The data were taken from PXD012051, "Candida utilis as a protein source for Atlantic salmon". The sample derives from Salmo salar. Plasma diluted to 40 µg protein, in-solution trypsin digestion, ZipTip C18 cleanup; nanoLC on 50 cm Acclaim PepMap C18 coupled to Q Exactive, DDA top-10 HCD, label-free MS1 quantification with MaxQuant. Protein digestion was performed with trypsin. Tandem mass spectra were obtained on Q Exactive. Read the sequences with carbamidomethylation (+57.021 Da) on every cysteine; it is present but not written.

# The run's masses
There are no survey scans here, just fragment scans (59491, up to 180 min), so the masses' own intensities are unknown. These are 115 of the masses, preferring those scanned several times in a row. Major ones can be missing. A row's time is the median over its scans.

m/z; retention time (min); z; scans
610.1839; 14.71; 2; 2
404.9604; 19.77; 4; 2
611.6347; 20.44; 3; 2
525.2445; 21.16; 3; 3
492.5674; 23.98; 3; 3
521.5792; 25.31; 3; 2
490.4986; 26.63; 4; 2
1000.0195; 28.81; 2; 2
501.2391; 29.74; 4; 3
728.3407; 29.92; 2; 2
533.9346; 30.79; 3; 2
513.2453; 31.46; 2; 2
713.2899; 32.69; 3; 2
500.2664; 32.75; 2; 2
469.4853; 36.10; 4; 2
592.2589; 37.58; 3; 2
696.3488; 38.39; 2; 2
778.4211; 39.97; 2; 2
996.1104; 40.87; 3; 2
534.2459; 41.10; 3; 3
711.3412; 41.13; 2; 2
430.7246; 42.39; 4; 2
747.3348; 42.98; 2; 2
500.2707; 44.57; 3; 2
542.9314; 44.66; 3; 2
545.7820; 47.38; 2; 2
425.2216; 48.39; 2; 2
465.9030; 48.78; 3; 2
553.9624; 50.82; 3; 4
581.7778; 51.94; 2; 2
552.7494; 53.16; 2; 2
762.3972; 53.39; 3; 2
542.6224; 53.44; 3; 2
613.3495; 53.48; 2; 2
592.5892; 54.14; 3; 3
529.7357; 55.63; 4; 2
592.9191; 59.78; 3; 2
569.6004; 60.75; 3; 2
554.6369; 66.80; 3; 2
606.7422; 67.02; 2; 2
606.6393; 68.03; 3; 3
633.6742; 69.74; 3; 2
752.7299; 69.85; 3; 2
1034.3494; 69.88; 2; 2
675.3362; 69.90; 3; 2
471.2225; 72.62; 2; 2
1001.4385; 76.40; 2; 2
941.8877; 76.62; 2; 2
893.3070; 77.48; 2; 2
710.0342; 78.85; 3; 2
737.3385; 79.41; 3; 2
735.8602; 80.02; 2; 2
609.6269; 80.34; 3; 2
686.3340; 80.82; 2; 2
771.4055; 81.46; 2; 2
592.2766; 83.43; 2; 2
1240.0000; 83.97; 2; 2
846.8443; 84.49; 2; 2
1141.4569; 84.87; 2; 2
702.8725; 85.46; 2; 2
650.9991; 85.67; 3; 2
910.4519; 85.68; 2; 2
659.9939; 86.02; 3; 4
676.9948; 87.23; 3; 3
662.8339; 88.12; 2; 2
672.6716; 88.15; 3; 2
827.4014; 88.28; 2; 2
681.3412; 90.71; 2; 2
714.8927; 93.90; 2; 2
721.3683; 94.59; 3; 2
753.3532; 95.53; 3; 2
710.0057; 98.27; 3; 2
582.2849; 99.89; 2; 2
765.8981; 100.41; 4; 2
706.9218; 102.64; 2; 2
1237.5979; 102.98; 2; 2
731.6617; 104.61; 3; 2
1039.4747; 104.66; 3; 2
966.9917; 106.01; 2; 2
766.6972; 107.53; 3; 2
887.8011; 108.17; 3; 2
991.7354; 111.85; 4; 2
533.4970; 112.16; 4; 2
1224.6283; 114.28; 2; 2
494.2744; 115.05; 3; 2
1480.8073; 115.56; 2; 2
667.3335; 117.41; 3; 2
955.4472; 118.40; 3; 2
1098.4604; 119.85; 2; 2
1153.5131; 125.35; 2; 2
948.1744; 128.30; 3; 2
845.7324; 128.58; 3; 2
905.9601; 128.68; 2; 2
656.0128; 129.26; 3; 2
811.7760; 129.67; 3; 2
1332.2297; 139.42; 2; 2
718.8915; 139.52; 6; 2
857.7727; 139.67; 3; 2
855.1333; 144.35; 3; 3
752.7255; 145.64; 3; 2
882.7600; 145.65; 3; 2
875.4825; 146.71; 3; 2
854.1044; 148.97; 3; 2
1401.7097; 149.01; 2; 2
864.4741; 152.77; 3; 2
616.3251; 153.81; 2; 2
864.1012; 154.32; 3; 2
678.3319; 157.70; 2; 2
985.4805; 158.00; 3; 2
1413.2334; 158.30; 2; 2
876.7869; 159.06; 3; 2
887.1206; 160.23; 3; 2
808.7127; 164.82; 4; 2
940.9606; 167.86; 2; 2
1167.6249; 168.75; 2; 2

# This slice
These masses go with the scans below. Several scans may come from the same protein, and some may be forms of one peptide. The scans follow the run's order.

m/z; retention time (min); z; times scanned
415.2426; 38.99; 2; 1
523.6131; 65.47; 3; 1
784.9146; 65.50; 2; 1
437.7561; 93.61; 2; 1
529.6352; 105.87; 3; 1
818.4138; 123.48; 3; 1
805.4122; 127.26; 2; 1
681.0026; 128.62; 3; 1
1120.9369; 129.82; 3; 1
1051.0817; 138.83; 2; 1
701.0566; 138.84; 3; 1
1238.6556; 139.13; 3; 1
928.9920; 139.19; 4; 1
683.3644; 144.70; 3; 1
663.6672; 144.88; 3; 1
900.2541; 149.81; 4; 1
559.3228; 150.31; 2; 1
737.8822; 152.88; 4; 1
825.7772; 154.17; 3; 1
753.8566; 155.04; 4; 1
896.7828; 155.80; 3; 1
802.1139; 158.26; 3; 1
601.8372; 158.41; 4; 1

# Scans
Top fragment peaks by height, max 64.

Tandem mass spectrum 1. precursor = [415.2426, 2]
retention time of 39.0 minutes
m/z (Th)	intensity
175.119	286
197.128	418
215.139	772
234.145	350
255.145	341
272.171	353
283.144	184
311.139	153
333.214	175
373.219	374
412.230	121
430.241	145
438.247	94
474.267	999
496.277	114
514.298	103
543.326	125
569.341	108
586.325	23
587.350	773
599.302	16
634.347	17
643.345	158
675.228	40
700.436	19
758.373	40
Assigned peaks: {"175.119": "y1", "272.171": "y2", "373.219": "y3", "474.267": "y4", "587.350": "y5", "700.436": "y6", "255.145": "y2-NH3", "569.341": "y5-H2O", "215.139": "a2"}
Top candidate: ELLTTPR
Confidence: almost certain
Other candidates: n/a
Protein: Apolipoprotein B-100 (apoba, A0A1S3SQ44)

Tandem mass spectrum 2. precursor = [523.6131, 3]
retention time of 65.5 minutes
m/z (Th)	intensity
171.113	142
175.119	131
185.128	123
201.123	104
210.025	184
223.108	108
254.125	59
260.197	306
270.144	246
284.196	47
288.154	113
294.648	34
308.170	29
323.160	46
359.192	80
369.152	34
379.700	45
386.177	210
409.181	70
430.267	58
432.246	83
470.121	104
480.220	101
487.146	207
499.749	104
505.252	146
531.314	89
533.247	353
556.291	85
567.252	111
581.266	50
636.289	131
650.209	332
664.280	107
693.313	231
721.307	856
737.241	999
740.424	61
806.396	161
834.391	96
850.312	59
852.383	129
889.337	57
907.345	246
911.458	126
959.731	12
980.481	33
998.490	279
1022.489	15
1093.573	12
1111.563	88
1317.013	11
Assigned peaks: {"260.197": "y2", "432.246": "y4", "531.314": "y5", "911.458": "y9", "998.490": "y10", "499.749": "y10++", "556.291": "y11++", "288.154": "b3", "359.192": "b4", "980.481": "y10-H2O", "1093.573": "y11-H2O", "270.144": "b3-H2O", "284.196": "internal IAV", "308.170": "internal AHV", "409.181": "internal HVGD"}
Top candidate: SSIAVLSGDAHVGDLK
Confidence: almost certain
Other candidates: n/a
Protein: Apolipoprotein B-100 (apoba, A0A1S3SQ44)

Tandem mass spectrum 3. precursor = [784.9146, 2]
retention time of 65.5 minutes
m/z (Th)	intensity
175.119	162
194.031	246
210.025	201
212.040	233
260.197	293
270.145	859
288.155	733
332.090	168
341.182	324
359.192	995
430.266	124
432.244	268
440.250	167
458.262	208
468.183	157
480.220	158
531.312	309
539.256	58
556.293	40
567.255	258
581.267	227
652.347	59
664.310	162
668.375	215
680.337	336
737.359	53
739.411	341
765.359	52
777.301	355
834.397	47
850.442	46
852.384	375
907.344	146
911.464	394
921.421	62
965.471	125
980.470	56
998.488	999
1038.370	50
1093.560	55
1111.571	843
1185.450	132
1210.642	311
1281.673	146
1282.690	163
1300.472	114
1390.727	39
Same neutral mass as scan 2, at another charge and at about the same time. Shared peaks include that scan's b3, b4, y2, y4, y5, y9, y10 and y11++.
Assigned peaks: {"260.197": "y2", "432.244": "y4", "531.312": "y5", "668.375": "y6", "739.411": "y7", "911.464": "y9", "998.488": "y10", "1111.571": "y11", "556.293": "y11++", "1210.642": "y12", "1281.673": "y13", "288.155": "b3", "359.192": "b4", "458.262": "b5", "980.470": "y10-H2O", "1093.560": "y11-H2O", "270.145": "b3-H2O", "341.182": "b4-H2O", "440.250": "b5-H2O", "430.266": "a5"}
Top candidate: SSIAVLSGDAHVGDLK
Confidence: almost certain
Other candidates: n/a
Protein: Apolipoprotein B-100 (apoba, A0A1S3SQ44)

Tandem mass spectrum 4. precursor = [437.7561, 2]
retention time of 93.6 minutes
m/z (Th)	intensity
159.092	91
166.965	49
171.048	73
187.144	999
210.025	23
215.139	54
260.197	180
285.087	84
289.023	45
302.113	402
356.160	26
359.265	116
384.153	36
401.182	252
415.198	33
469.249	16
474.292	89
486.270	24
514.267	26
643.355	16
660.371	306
Assigned peaks: {"260.197": "y2", "359.265": "y3", "474.292": "y4", "660.371": "y5", "215.139": "b2", "187.144": "a2", "302.113": "internal WD", "401.182": "internal WDV", "415.198": "internal IWD", "514.267": "internal IWDV", "159.092": "imm. W"}
Top candidate: TIWDVLK
Confidence: almost certain
Other candidates: n/a
Protein: Apolipoprotein B-100 (apoba, A0A1S3SQ44)

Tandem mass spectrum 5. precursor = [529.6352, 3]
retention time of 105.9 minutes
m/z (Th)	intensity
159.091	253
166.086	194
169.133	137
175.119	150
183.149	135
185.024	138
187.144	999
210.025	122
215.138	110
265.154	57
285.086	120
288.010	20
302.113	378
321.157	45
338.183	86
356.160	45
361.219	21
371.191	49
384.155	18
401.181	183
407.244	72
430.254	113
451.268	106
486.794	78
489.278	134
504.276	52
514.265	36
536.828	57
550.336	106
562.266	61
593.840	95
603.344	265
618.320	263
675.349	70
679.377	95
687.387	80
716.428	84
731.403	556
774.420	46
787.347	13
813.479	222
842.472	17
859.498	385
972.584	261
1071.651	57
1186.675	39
Relative to scan 4, this peptide measures about 712.39 Da heavier. The peaks in common include scan 4's b2. Moved by the same mass: scan 4's y2 to 972.584 (y8 here), y3 to 1071.651 (y9 here), y4 to 1186.675 (y10 here).
Assigned peaks: {"175.119": "y1", "361.219": "y3", "489.278": "y4", "618.320": "y5", "731.403": "y6", "859.498": "y7", "430.254": "y7++", "972.584": "y8", "486.794": "y8++", "1071.651": "y9", "1186.675": "y10", "593.840": "y10++", "215.138": "b2", "842.472": "y7-NH3", "187.144": "a2", "302.113": "internal WD", "371.191": "internal LEQ", "401.181": "internal WDV", "514.265": "internal IWDV", "159.091": "imm. W"}
Top candidate: TIWDVLKLEQVSR
Confidence: almost certain
Other candidates: n/a
Protein: Apolipoprotein B-100 (apoba, A0A1S3SQ44)

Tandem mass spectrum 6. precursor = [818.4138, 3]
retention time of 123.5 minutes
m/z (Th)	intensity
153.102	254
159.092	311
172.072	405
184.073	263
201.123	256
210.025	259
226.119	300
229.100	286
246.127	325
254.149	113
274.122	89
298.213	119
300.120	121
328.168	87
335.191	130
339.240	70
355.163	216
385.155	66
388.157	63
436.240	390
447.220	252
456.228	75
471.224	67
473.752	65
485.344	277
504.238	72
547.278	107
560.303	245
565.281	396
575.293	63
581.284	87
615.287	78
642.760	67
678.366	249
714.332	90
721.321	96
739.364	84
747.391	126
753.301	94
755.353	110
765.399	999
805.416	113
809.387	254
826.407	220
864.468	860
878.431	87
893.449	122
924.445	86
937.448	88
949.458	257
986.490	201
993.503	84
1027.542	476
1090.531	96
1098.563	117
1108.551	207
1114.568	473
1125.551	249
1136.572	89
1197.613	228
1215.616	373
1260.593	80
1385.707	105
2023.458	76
Assigned peaks: {"335.191": "y3", "436.240": "y4", "565.281": "y5", "678.366": "y6", "765.399": "y7", "864.468": "y8", "1027.542": "y9", "1114.568": "y10", "1215.616": "y11", "1385.707": "y13", "172.072": "b2", "826.407": "b8", "1125.551": "b11", "159.092": "y3-H2O++", "547.278": "y5-H2O", "747.391": "y7-H2O", "1197.613": "y11-H2O", "805.416": "y15-H2O++", "809.387": "b8-NH3", "201.123": "internal SL", "298.213": "internal LAL"}
Top candidate: GNIDQNLALEGLTSYVSLETSTK
Confidence: highly likely
Other candidates: n/a
Protein: Apolipoprotein B-100 (apoba, A0A1S3SQ44)

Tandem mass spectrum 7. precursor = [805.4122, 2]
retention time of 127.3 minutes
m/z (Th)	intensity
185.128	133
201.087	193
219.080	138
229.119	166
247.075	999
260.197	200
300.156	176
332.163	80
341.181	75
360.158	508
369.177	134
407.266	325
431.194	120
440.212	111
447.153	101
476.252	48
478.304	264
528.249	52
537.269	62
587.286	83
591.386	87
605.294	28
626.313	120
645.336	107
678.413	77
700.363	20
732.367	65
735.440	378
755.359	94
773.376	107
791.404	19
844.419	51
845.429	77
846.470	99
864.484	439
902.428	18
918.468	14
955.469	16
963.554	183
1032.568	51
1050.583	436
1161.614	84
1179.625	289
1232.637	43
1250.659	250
Assigned peaks: {"260.197": "y2", "407.266": "y3", "478.304": "y4", "591.386": "y5", "678.413": "y6", "735.440": "y7", "864.484": "y8", "963.554": "y9", "1050.583": "y10", "1179.625": "y11", "1250.659": "y12", "247.075": "b2", "360.158": "b3", "431.194": "b4", "846.470": "y8-H2O", "1032.568": "y10-H2O", "1161.614": "y11-H2O", "219.080": "a2", "332.163": "a3", "185.128": "internal IA", "201.087": "internal AE", "229.119": "internal DI", "300.156": "internal DIA"}
Top candidate: MDIAESVEGSLAFLK
Confidence: almost certain
Other candidates: n/a
Protein: Apolipoprotein B-100 (apoba, A0A1S3SQ44)

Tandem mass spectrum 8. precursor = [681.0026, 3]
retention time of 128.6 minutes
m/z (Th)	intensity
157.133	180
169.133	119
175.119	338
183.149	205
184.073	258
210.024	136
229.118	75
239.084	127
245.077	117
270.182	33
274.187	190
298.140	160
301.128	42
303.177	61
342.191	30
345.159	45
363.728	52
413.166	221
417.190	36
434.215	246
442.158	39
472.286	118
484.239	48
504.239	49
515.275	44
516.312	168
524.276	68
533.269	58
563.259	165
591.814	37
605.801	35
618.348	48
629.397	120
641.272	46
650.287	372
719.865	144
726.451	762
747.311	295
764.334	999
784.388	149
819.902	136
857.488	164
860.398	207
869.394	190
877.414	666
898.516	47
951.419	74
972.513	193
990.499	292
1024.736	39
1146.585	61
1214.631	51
Assigned peaks: {"175.119": "y1", "303.177": "y2", "434.215": "y3", "563.259": "y4", "650.287": "y5", "764.334": "y6", "877.414": "y7", "990.499": "y8", "1146.585": "y10", "504.239": "b4", "951.419": "b8", "417.190": "y3-NH3", "747.311": "y6-NH3", "860.398": "y7-NH3", "229.118": "internal DL", "270.182": "internal GVI"}
Top candidate: FDLQNEFGVILNSEMQR as its M+1 isotope
Confidence: almost certain
Other candidates: n/a
Protein: Apolipoprotein B-100 (apoba, A0A1S3SQ44)

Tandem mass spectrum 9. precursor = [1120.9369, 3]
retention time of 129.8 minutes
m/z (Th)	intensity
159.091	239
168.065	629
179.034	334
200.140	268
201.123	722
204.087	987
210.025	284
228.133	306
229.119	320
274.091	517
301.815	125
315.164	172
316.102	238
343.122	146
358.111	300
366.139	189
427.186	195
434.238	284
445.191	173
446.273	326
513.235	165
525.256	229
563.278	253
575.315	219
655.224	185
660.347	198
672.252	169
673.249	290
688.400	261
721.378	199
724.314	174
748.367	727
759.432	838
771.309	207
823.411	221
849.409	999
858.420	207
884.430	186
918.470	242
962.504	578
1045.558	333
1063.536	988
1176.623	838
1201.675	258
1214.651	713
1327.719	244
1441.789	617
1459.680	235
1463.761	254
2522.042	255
Assigned peaks: {"446.273": "y4", "575.315": "y5", "688.400": "y6", "759.432": "y7", "1214.651": "y11", "1327.719": "y12", "1441.789": "y13", "721.378": "y13++", "445.191": "b4", "858.420": "b8", "427.186": "b4-H2O", "315.164": "internal SNL"}
Top candidate: TDLDSNLVYDKVTILNLNINNNLALEASLR as its M+2 isotope
Confidence: highly likely
Other candidates: n/a
Protein: Apolipoprotein B-100 (apoba, A0A1S3SQ44)

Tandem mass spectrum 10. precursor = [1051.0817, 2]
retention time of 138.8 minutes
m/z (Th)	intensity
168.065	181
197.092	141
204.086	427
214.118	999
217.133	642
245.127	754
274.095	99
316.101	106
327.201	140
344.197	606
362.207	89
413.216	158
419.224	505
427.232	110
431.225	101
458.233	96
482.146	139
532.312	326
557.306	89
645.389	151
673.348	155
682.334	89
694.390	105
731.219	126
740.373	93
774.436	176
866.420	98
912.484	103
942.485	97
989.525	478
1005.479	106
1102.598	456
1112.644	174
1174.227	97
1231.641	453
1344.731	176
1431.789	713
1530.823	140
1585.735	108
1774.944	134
Assigned peaks: {"362.207": "y3", "419.224": "y4", "532.312": "y5", "645.389": "y6", "774.436": "y7", "989.525": "y9", "1102.598": "y10", "1231.641": "y11", "1344.731": "y12", "1431.789": "y13", "1530.823": "y14", "1774.944": "y16", "214.118": "b2", "327.201": "b3", "1112.644": "b10", "344.197": "y3-H2O", "197.092": "b2-NH3", "217.133": "internal PF-CO", "245.127": "internal PF", "431.225": "internal PFVS"}
Top candidate: VNLPFVSLELSQELLGNTK
Confidence: almost certain
Other candidates: n/a
Protein: Apolipoprotein B-100 (apoba, A0A1S3SQ44)

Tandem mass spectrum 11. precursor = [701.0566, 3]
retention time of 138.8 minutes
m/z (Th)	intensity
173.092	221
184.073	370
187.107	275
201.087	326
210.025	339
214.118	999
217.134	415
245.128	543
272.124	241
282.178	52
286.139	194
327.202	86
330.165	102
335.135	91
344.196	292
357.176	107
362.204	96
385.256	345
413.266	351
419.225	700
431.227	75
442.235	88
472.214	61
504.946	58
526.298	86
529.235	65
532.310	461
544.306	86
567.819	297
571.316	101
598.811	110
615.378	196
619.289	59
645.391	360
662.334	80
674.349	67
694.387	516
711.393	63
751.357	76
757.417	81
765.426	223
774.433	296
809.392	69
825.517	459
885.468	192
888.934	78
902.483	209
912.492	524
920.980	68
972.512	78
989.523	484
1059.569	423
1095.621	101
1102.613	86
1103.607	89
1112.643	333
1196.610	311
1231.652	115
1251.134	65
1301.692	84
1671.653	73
Same neutral mass as scan 10, at another charge and at about the same time. The peaks in common include that scan's y3, y4, y5, y6, y7, y9, y10 and y11.
Assigned peaks: {"362.204": "y3", "419.225": "y4", "532.310": "y5", "645.391": "y6", "774.433": "y7", "902.483": "y8", "989.523": "y9", "1102.613": "y10", "1231.652": "y11", "214.118": "b2", "327.202": "b3", "571.316": "b5", "757.417": "b7", "1112.643": "b10", "344.196": "y3-H2O", "173.092": "y3-NH3++", "885.468": "y8-NH3", "972.512": "y9-NH3", "1095.621": "b10-NH3", "330.165": "internal SLE", "431.227": "internal PFVS"}
Top candidate: VNLPFVSLELSQELLGNTK
Confidence: almost certain
Other candidates: n/a
Protein: Apolipoprotein B-100 (apoba, A0A1S3SQ44)

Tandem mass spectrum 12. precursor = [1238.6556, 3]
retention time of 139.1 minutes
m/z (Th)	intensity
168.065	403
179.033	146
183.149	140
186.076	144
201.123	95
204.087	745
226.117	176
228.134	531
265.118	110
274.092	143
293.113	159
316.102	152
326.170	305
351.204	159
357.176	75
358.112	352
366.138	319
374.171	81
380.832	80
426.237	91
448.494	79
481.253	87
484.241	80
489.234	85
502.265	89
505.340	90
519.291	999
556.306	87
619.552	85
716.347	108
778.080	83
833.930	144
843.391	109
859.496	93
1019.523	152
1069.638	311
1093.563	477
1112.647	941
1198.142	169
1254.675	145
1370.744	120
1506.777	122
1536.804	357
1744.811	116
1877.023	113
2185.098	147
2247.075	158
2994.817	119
Assigned peaks: {"351.204": "y3", "519.291": "y5", "859.496": "y8", "1536.804": "y14", "1198.142": "y21++", "1254.675": "y22++", "1370.744": "y24++", "228.134": "b2", "502.265": "y5-NH3", "833.930": "y15-NH3++", "843.391": "b7-NH3", "357.176": "internal NLE", "374.171": "internal PEF"}
Top candidate: LNLENFEITMLPIPEFKFPQVHSEVQIPAFGK as its M+1 isotope
Confidence: highly likely
Other candidates: n/a
Protein: Apolipoprotein B-100 (apoba, A0A1S3SQ44)

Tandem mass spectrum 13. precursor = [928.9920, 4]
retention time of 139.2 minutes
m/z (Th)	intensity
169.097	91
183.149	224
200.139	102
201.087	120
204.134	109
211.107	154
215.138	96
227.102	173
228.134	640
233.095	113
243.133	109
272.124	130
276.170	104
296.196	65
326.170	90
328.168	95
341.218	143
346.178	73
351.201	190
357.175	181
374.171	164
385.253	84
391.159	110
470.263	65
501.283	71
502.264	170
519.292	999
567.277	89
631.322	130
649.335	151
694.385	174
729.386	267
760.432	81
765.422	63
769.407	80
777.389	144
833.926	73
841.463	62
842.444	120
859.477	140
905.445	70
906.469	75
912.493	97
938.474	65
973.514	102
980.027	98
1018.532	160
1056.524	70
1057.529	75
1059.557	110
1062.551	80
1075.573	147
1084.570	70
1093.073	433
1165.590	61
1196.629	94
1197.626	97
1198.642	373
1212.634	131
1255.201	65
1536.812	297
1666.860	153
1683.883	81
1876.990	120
Assigned peaks: {"204.134": "y2", "351.201": "y3", "519.292": "y5", "760.432": "y7", "1075.573": "y10", "1212.634": "y11", "1536.812": "y14", "1683.883": "y15", "842.444": "y15++", "980.027": "y17++", "1093.073": "y19++", "228.134": "b2", "341.218": "b3", "470.263": "b4", "502.264": "y5-NH3", "1666.860": "y15-NH3", "833.926": "y15-NH3++", "1084.570": "y19-NH3++", "211.107": "b2-NH3", "567.277": "b5-NH3", "1056.524": "b9-H2O", "200.139": "a2", "169.097": "internal PA", "215.138": "internal IT", "227.102": "internal PE", "233.095": "internal TM", "243.133": "internal LE", "276.170": "internal FK", "328.168": "internal ITM-H2O", "346.178": "internal ITM", "357.175": "internal NLE", "374.171": "internal PEF", "391.159": "internal ENF", "501.283": "internal KFPQ", "649.335": "internal PEFKF", "1057.529": "b9-H2O isotope"}
Top candidate: LNLENFEITMLPIPEFKFPQVHSEVQIPAFGK
Confidence: highly likely
Other candidates: n/a
Protein: Apolipoprotein B-100 (apoba, A0A1S3SQ44)

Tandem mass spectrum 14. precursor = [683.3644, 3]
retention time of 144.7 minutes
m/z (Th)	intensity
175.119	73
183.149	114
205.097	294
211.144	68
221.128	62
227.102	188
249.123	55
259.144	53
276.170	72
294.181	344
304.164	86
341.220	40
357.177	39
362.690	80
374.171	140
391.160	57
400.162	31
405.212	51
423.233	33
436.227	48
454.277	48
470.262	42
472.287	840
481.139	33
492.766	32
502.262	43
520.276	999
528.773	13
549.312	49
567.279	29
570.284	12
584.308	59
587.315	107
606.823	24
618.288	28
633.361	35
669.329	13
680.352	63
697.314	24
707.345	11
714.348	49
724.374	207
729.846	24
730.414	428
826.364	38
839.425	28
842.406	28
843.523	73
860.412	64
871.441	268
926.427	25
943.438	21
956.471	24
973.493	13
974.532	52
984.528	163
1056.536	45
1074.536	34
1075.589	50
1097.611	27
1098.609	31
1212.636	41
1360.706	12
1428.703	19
Assigned peaks: {"294.181": "y2", "520.276": "y4", "633.361": "y5", "730.414": "y6", "974.532": "y8", "1075.589": "y9", "341.220": "b3", "470.262": "b4", "584.308": "b5", "860.412": "b7", "973.493": "b8", "1074.536": "b9", "276.170": "y2-H2O", "405.212": "y3-H2O", "502.262": "y4-H2O", "724.374": "y12-NH3++", "567.279": "b5-NH3", "714.348": "b6-NH3", "842.406": "b7-H2O", "956.471": "b8-NH3", "1056.536": "b9-H2O", "183.149": "internal LP-CO", "211.144": "internal LP", "227.102": "internal PE", "357.177": "internal NLE", "374.171": "internal PEF", "391.160": "internal ENF"}
Top candidate: LNLENFEITMLPIPEFK
Confidence: almost certain
Other candidates: n/a
Protein: Apolipoprotein B-100 (apoba, A0A1S3SQ44)

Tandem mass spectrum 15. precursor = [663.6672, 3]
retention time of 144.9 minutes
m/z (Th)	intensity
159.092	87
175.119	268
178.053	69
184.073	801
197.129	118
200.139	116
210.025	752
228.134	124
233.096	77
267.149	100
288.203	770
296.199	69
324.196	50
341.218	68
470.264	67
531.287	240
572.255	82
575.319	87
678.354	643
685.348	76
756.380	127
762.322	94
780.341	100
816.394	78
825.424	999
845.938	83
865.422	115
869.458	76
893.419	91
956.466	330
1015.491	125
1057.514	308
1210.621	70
Assigned peaks: {"175.119": "y1", "288.203": "y2", "531.287": "y4", "678.354": "y5", "825.424": "y6", "956.466": "y7", "1057.514": "y8", "228.134": "b2", "341.218": "b3", "470.264": "b4", "200.139": "a2", "233.096": "internal TM"}
Top candidate: QVIETFDVTMFFQDLR
Confidence: almost certain
Other candidates: n/a
Protein: Apolipoprotein B-100 (apoba, A0A1S3SQ44)

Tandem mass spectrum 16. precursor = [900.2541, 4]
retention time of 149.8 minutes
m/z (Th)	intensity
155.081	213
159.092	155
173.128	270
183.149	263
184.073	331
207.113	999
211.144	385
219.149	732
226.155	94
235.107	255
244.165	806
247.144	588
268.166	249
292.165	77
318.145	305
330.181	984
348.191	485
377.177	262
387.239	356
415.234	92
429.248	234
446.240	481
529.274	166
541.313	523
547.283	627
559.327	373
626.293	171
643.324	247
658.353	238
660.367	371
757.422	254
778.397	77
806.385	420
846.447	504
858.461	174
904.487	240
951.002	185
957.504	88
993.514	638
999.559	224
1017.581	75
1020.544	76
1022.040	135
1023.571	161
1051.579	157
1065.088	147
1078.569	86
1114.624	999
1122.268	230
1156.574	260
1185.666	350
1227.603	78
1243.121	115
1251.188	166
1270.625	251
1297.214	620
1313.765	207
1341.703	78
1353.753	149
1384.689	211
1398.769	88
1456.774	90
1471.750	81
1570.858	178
Assigned peaks: {"244.165": "y2", "1023.571": "y9", "1297.214": "y23++", "1353.753": "y24++", "247.144": "b2", "348.191": "b3", "226.155": "y2-H2O", "660.367": "y12-NH3++", "330.181": "b3-H2O", "429.248": "b4-H2O", "219.149": "a2", "318.145": "internal PGY", "446.240": "internal PGYK", "559.327": "internal PGYKI"}
Top candidate: FVTVPGYKIPILN(+0.98)IEVSSFRAELPAFGFFIPK
Confidence: less likely
Other candidates: FVTVPGYKIPILNIEVSSFRAELPAFGFFIPK as its M+1 isotope (less likely)
Protein: Apolipoprotein B-100 (apoba, A0A1S3SQ44), if the peptide is right

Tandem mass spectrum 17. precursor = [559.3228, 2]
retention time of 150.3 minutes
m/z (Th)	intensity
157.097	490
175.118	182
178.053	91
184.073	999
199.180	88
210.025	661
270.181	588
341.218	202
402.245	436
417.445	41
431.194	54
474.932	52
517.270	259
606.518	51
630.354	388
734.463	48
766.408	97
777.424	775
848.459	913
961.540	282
Assigned peaks: {"175.118": "y1", "402.245": "y3", "517.270": "y4", "630.354": "y5", "777.424": "y6", "848.459": "y7", "961.540": "y8", "157.097": "b1", "270.181": "b2", "341.218": "b3"}
Top candidate: (+43.01)-IIAFIDQVR
Confidence: highly likely
Other candidates: n/a
Protein: Apolipoprotein B-100 (apoba, A0A1S3SQ44)

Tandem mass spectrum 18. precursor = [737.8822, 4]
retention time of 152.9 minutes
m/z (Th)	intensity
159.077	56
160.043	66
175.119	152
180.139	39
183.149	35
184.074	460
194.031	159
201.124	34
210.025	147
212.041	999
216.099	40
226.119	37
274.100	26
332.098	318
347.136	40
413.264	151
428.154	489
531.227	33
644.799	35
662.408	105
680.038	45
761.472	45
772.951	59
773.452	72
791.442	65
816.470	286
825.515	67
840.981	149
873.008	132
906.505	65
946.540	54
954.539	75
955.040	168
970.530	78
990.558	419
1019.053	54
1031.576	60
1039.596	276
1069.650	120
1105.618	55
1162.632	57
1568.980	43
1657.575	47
Assigned peaks: {"175.119": "y1", "772.951": "y12++", "816.470": "y13++", "873.008": "y14++", "954.539": "y15++", "1039.596": "y17++", "159.077": "b2", "274.100": "b3", "773.452": "y12++ isotope", "955.040": "y15++ isotope"}
Top candidate: ASDSYTNMVAYISVQFNKLIEEIRR as its M+1 isotope
Confidence: more likely than not
Other candidates: ASDSYTN(+0.98)MVAYISVQFNKLIEEIRR (less likely)
Either deamidation, or the instrument picked a heavier isotope.
Protein: Apolipoprotein B-100 (apoba, A0A1S3SQ44)

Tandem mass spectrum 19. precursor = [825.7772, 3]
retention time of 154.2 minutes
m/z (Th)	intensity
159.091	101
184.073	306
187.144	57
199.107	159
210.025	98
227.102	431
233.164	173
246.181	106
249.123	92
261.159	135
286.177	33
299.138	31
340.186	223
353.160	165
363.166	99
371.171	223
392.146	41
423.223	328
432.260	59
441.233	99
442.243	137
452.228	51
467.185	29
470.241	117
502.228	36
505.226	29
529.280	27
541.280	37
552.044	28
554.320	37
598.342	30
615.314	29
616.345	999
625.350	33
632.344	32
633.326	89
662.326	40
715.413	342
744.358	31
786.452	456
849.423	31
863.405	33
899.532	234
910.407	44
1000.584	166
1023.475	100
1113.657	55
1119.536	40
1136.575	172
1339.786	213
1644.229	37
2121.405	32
Assigned peaks: {"246.181": "y2", "432.260": "y3", "616.345": "y5", "715.413": "y6", "786.452": "y7", "899.532": "y8", "1000.584": "y9", "1113.657": "y10", "261.159": "b2", "505.226": "b4", "1023.475": "b9", "1136.575": "b10", "598.342": "y5-H2O", "744.358": "b7-H2O", "1119.536": "b10-NH3", "233.164": "a2", "199.107": "internal PE-CO", "227.102": "internal PE", "249.123": "internal TF", "286.177": "internal TLA", "340.186": "internal IPE", "353.160": "internal PSW-H2O", "363.166": "internal TFN", "371.171": "internal PSW", "392.146": "internal FEN(+0.98)", "441.233": "internal PELT", "470.241": "internal VPSW", "554.320": "internal PELTL", "159.091": "imm. W"}
Top candidate: LFEN(+0.98)GVTFNIPELTLAVPSWVK
Confidence: highly likely
Other candidates: n/a
Protein: Apolipoprotein B-100 (apoba, A0A1S3SQ44)

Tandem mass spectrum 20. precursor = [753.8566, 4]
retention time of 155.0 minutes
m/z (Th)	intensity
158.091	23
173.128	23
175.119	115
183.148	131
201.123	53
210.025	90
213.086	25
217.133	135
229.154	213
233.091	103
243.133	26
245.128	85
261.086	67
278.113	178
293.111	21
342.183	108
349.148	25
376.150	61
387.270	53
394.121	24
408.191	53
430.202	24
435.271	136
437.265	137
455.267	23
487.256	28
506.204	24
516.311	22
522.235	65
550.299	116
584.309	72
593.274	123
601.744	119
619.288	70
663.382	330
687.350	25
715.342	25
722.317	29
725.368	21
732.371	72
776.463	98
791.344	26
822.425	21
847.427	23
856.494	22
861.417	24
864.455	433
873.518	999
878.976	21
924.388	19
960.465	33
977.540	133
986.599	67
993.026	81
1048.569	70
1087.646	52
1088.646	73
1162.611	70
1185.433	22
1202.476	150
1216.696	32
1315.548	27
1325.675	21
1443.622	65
Assigned peaks: {"175.119": "y1", "435.271": "y3", "550.299": "y4", "663.382": "y5", "864.455": "y7", "977.540": "y8", "1048.569": "y9", "1162.611": "y10", "1325.675": "y11", "924.388": "b8", "1202.476": "b10", "601.744": "b10++", "1315.548": "b11", "1443.622": "b12", "722.317": "b12++", "158.091": "y1-NH3", "847.427": "y7-NH3", "791.344": "b7-H2O", "1185.433": "b10-NH3", "349.148": "internal YNA", "394.121": "internal DYD", "408.191": "internal PFY", "522.235": "internal PFYN", "593.274": "internal PFYNA"}
Top candidate: NPDMHTIDYDLQPFYNAISNLDIFR
Confidence: highly likely
Other candidates: n/a
Protein: Apolipoprotein B-100 (apoba, A0A1S3SQ44)

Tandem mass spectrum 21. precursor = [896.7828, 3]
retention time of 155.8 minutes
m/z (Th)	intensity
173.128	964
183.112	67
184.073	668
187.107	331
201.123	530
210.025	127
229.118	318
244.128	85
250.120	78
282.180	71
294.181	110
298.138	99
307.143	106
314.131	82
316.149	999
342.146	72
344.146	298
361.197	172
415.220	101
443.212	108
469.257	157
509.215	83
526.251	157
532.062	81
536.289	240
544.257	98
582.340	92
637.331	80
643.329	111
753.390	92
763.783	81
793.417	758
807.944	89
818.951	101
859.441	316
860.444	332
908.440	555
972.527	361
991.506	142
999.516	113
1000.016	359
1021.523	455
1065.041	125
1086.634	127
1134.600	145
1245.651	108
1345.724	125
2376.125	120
Assigned peaks: {"294.181": "y2", "536.289": "y4", "793.417": "y7", "908.440": "y8", "1021.523": "y9", "1134.600": "y10", "818.951": "y14++", "201.123": "b2", "316.149": "b3", "415.220": "b4", "544.257": "b5", "643.329": "b6", "1245.651": "y11-NH3", "183.112": "b2-H2O", "298.138": "b3-H2O", "526.251": "b5-H2O", "173.128": "a2", "229.118": "internal ID", "244.128": "internal DK", "344.146": "internal DVE", "443.212": "internal DVEV"}
Top candidate: SIDVEVMYDKVM(+15.99)QLLDGSINQFK
Confidence: more likely than not
Other candidates: SIDVEVM(+15.99)YDKVMQLLDGSINQFK (less likely)
The peaks do not settle the modification site.
Protein: Apolipoprotein B-100 (apoba, A0A1S3SQ44)

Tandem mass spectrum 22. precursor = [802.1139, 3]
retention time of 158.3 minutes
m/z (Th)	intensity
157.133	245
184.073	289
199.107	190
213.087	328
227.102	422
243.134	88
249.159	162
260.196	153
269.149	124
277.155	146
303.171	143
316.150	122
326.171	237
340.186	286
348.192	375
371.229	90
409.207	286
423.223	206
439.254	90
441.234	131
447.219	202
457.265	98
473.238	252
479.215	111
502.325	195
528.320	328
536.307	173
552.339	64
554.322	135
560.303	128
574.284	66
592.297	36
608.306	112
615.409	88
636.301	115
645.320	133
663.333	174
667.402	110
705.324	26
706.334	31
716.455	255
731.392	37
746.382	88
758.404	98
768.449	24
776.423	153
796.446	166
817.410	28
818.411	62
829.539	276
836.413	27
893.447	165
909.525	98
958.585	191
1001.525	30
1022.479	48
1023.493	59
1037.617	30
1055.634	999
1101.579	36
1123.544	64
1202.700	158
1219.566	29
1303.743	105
Assigned peaks: {"260.196": "y2", "502.325": "y4", "615.409": "y5", "716.455": "y6", "829.539": "y7", "958.585": "y8", "1055.634": "y9", "528.320": "y9++", "1202.700": "y10", "1303.743": "y11", "348.192": "b3", "663.333": "b6", "776.423": "b7", "1101.579": "b10", "371.229": "y3-H2O", "1037.617": "y9-H2O", "645.320": "b6-H2O", "758.404": "b7-H2O", "157.133": "a2", "796.446": "precursor-NH3+++", "199.107": "internal PE-CO", "213.087": "internal PD", "227.102": "internal PE", "243.134": "internal EI", "249.159": "internal LY-CO", "277.155": "internal LY", "316.150": "internal LSD", "326.171": "internal DLP", "340.186": "internal PEI", "439.254": "internal LPDL", "441.234": "internal PEIT", "457.265": "internal EITI", "479.215": "internal YLSD", "554.322": "internal PEITI", "574.284": "internal PDLTF", "667.402": "internal PEITIL"}
Top candidate: ALYLSDLPDLTFPEITILEIK
Confidence: almost certain
Other candidates: n/a
Protein: Apolipoprotein B-100 (apoba, A0A1S3SQ44)

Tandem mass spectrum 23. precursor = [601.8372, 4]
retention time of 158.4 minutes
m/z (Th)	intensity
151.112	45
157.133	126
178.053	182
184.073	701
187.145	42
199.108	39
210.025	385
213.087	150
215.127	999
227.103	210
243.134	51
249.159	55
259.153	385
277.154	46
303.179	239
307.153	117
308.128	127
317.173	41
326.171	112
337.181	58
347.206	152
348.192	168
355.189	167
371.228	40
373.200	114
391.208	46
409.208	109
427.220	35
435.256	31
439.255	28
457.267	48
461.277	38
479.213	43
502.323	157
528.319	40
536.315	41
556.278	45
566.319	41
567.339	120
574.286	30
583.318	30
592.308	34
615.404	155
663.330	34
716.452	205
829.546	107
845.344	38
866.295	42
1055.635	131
Same neutral mass as scan 22, at another charge and at about the same time. Recurring here: that scan's b3, b6, y4, y5, y6, y7, y9 and y9++.
Assigned peaks: {"502.323": "y4", "615.404": "y5", "716.452": "y6", "829.546": "y7", "1055.635": "y9", "528.319": "y9++", "348.192": "b3", "461.277": "b4", "663.330": "b6", "371.228": "y3-H2O", "157.133": "a2"}
Top candidate: ALYLSDLPDLTFPEITILEIK
Confidence: highly likely
Other candidates: n/a
Protein: Apolipoprotein B-100 (apoba, A0A1S3SQ44)

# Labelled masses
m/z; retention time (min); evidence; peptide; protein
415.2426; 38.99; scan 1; ELLTTPR; apoba
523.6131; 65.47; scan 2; SSIAVLSGDAHVGDLK; apoba
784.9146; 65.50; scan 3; SSIAVLSGDAHVGDLK; apoba
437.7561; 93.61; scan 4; TIWDVLK; apoba
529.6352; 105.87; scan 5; TIWDVLKLEQVSR; apoba
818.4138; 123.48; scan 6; GNIDQNLALEGLTSYVSLETSTK; apoba
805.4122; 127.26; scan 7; MDIAESVEGSLAFLK; apoba
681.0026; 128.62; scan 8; FDLQNEFGVILNSEMQR as its M+1 isotope; apoba
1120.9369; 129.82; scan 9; TDLDSNLVYDKVTILNLNINNNLALEASLR as its M+2 isotope; apoba
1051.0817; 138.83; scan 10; VNLPFVSLELSQELLGNTK; apoba
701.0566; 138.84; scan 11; VNLPFVSLELSQELLGNTK; apoba
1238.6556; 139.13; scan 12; LNLENFEITMLPIPEFKFPQVHSEVQIPAFGK as its M+1 isotope; apoba
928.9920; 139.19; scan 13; LNLENFEITMLPIPEFKFPQVHSEVQIPAFGK; apoba
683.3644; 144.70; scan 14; LNLENFEITMLPIPEFK; apoba
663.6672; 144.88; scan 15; QVIETFDVTMFFQDLR; apoba
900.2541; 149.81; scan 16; FVTVPGYKIPILN(+0.98)IEVSSFRAELPAFGFFIPK (only a guess); apoba, if the peptide is right
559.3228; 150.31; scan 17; (+43.01)-IIAFIDQVR; apoba
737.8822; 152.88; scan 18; ASDSYTNMVAYISVQFNKLIEEIRR as its M+1 isotope (uncertain); apoba
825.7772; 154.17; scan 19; LFEN(+0.98)GVTFNIPELTLAVPSWVK; apoba
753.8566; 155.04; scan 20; NPDMHTIDYDLQPFYNAISNLDIFR; apoba
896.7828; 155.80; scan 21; SIDVEVMYDKVM(+15.99)QLLDGSINQFK (site uncertain); apoba
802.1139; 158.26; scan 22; ALYLSDLPDLTFPEITILEIK; apoba
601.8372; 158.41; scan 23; ALYLSDLPDLTFPEITILEIK; apoba

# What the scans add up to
- Scans 1, 2, 3, 4, 5, 6, 7, 8, 9, 10, 11, 12, 13, 14, 15, 17, 18, 19, 20, 21, 22 and 23: 18 peptides of Apolipoprotein B-100 (apoba, A0A1S3SQ44). These scans cover residues 2216-2231, 2330-2352, 2486-2510, 2597-2605, 2623-2643, 2652-2683, 2931-2946, 3000-3016, 3092-3098, 3112-3136, 3362-3380, 3406-3428, 3463-3492, 3599-3613, 3623-3635 and 3665-3686 of its 4369 residues. Scan 16 may belong here too.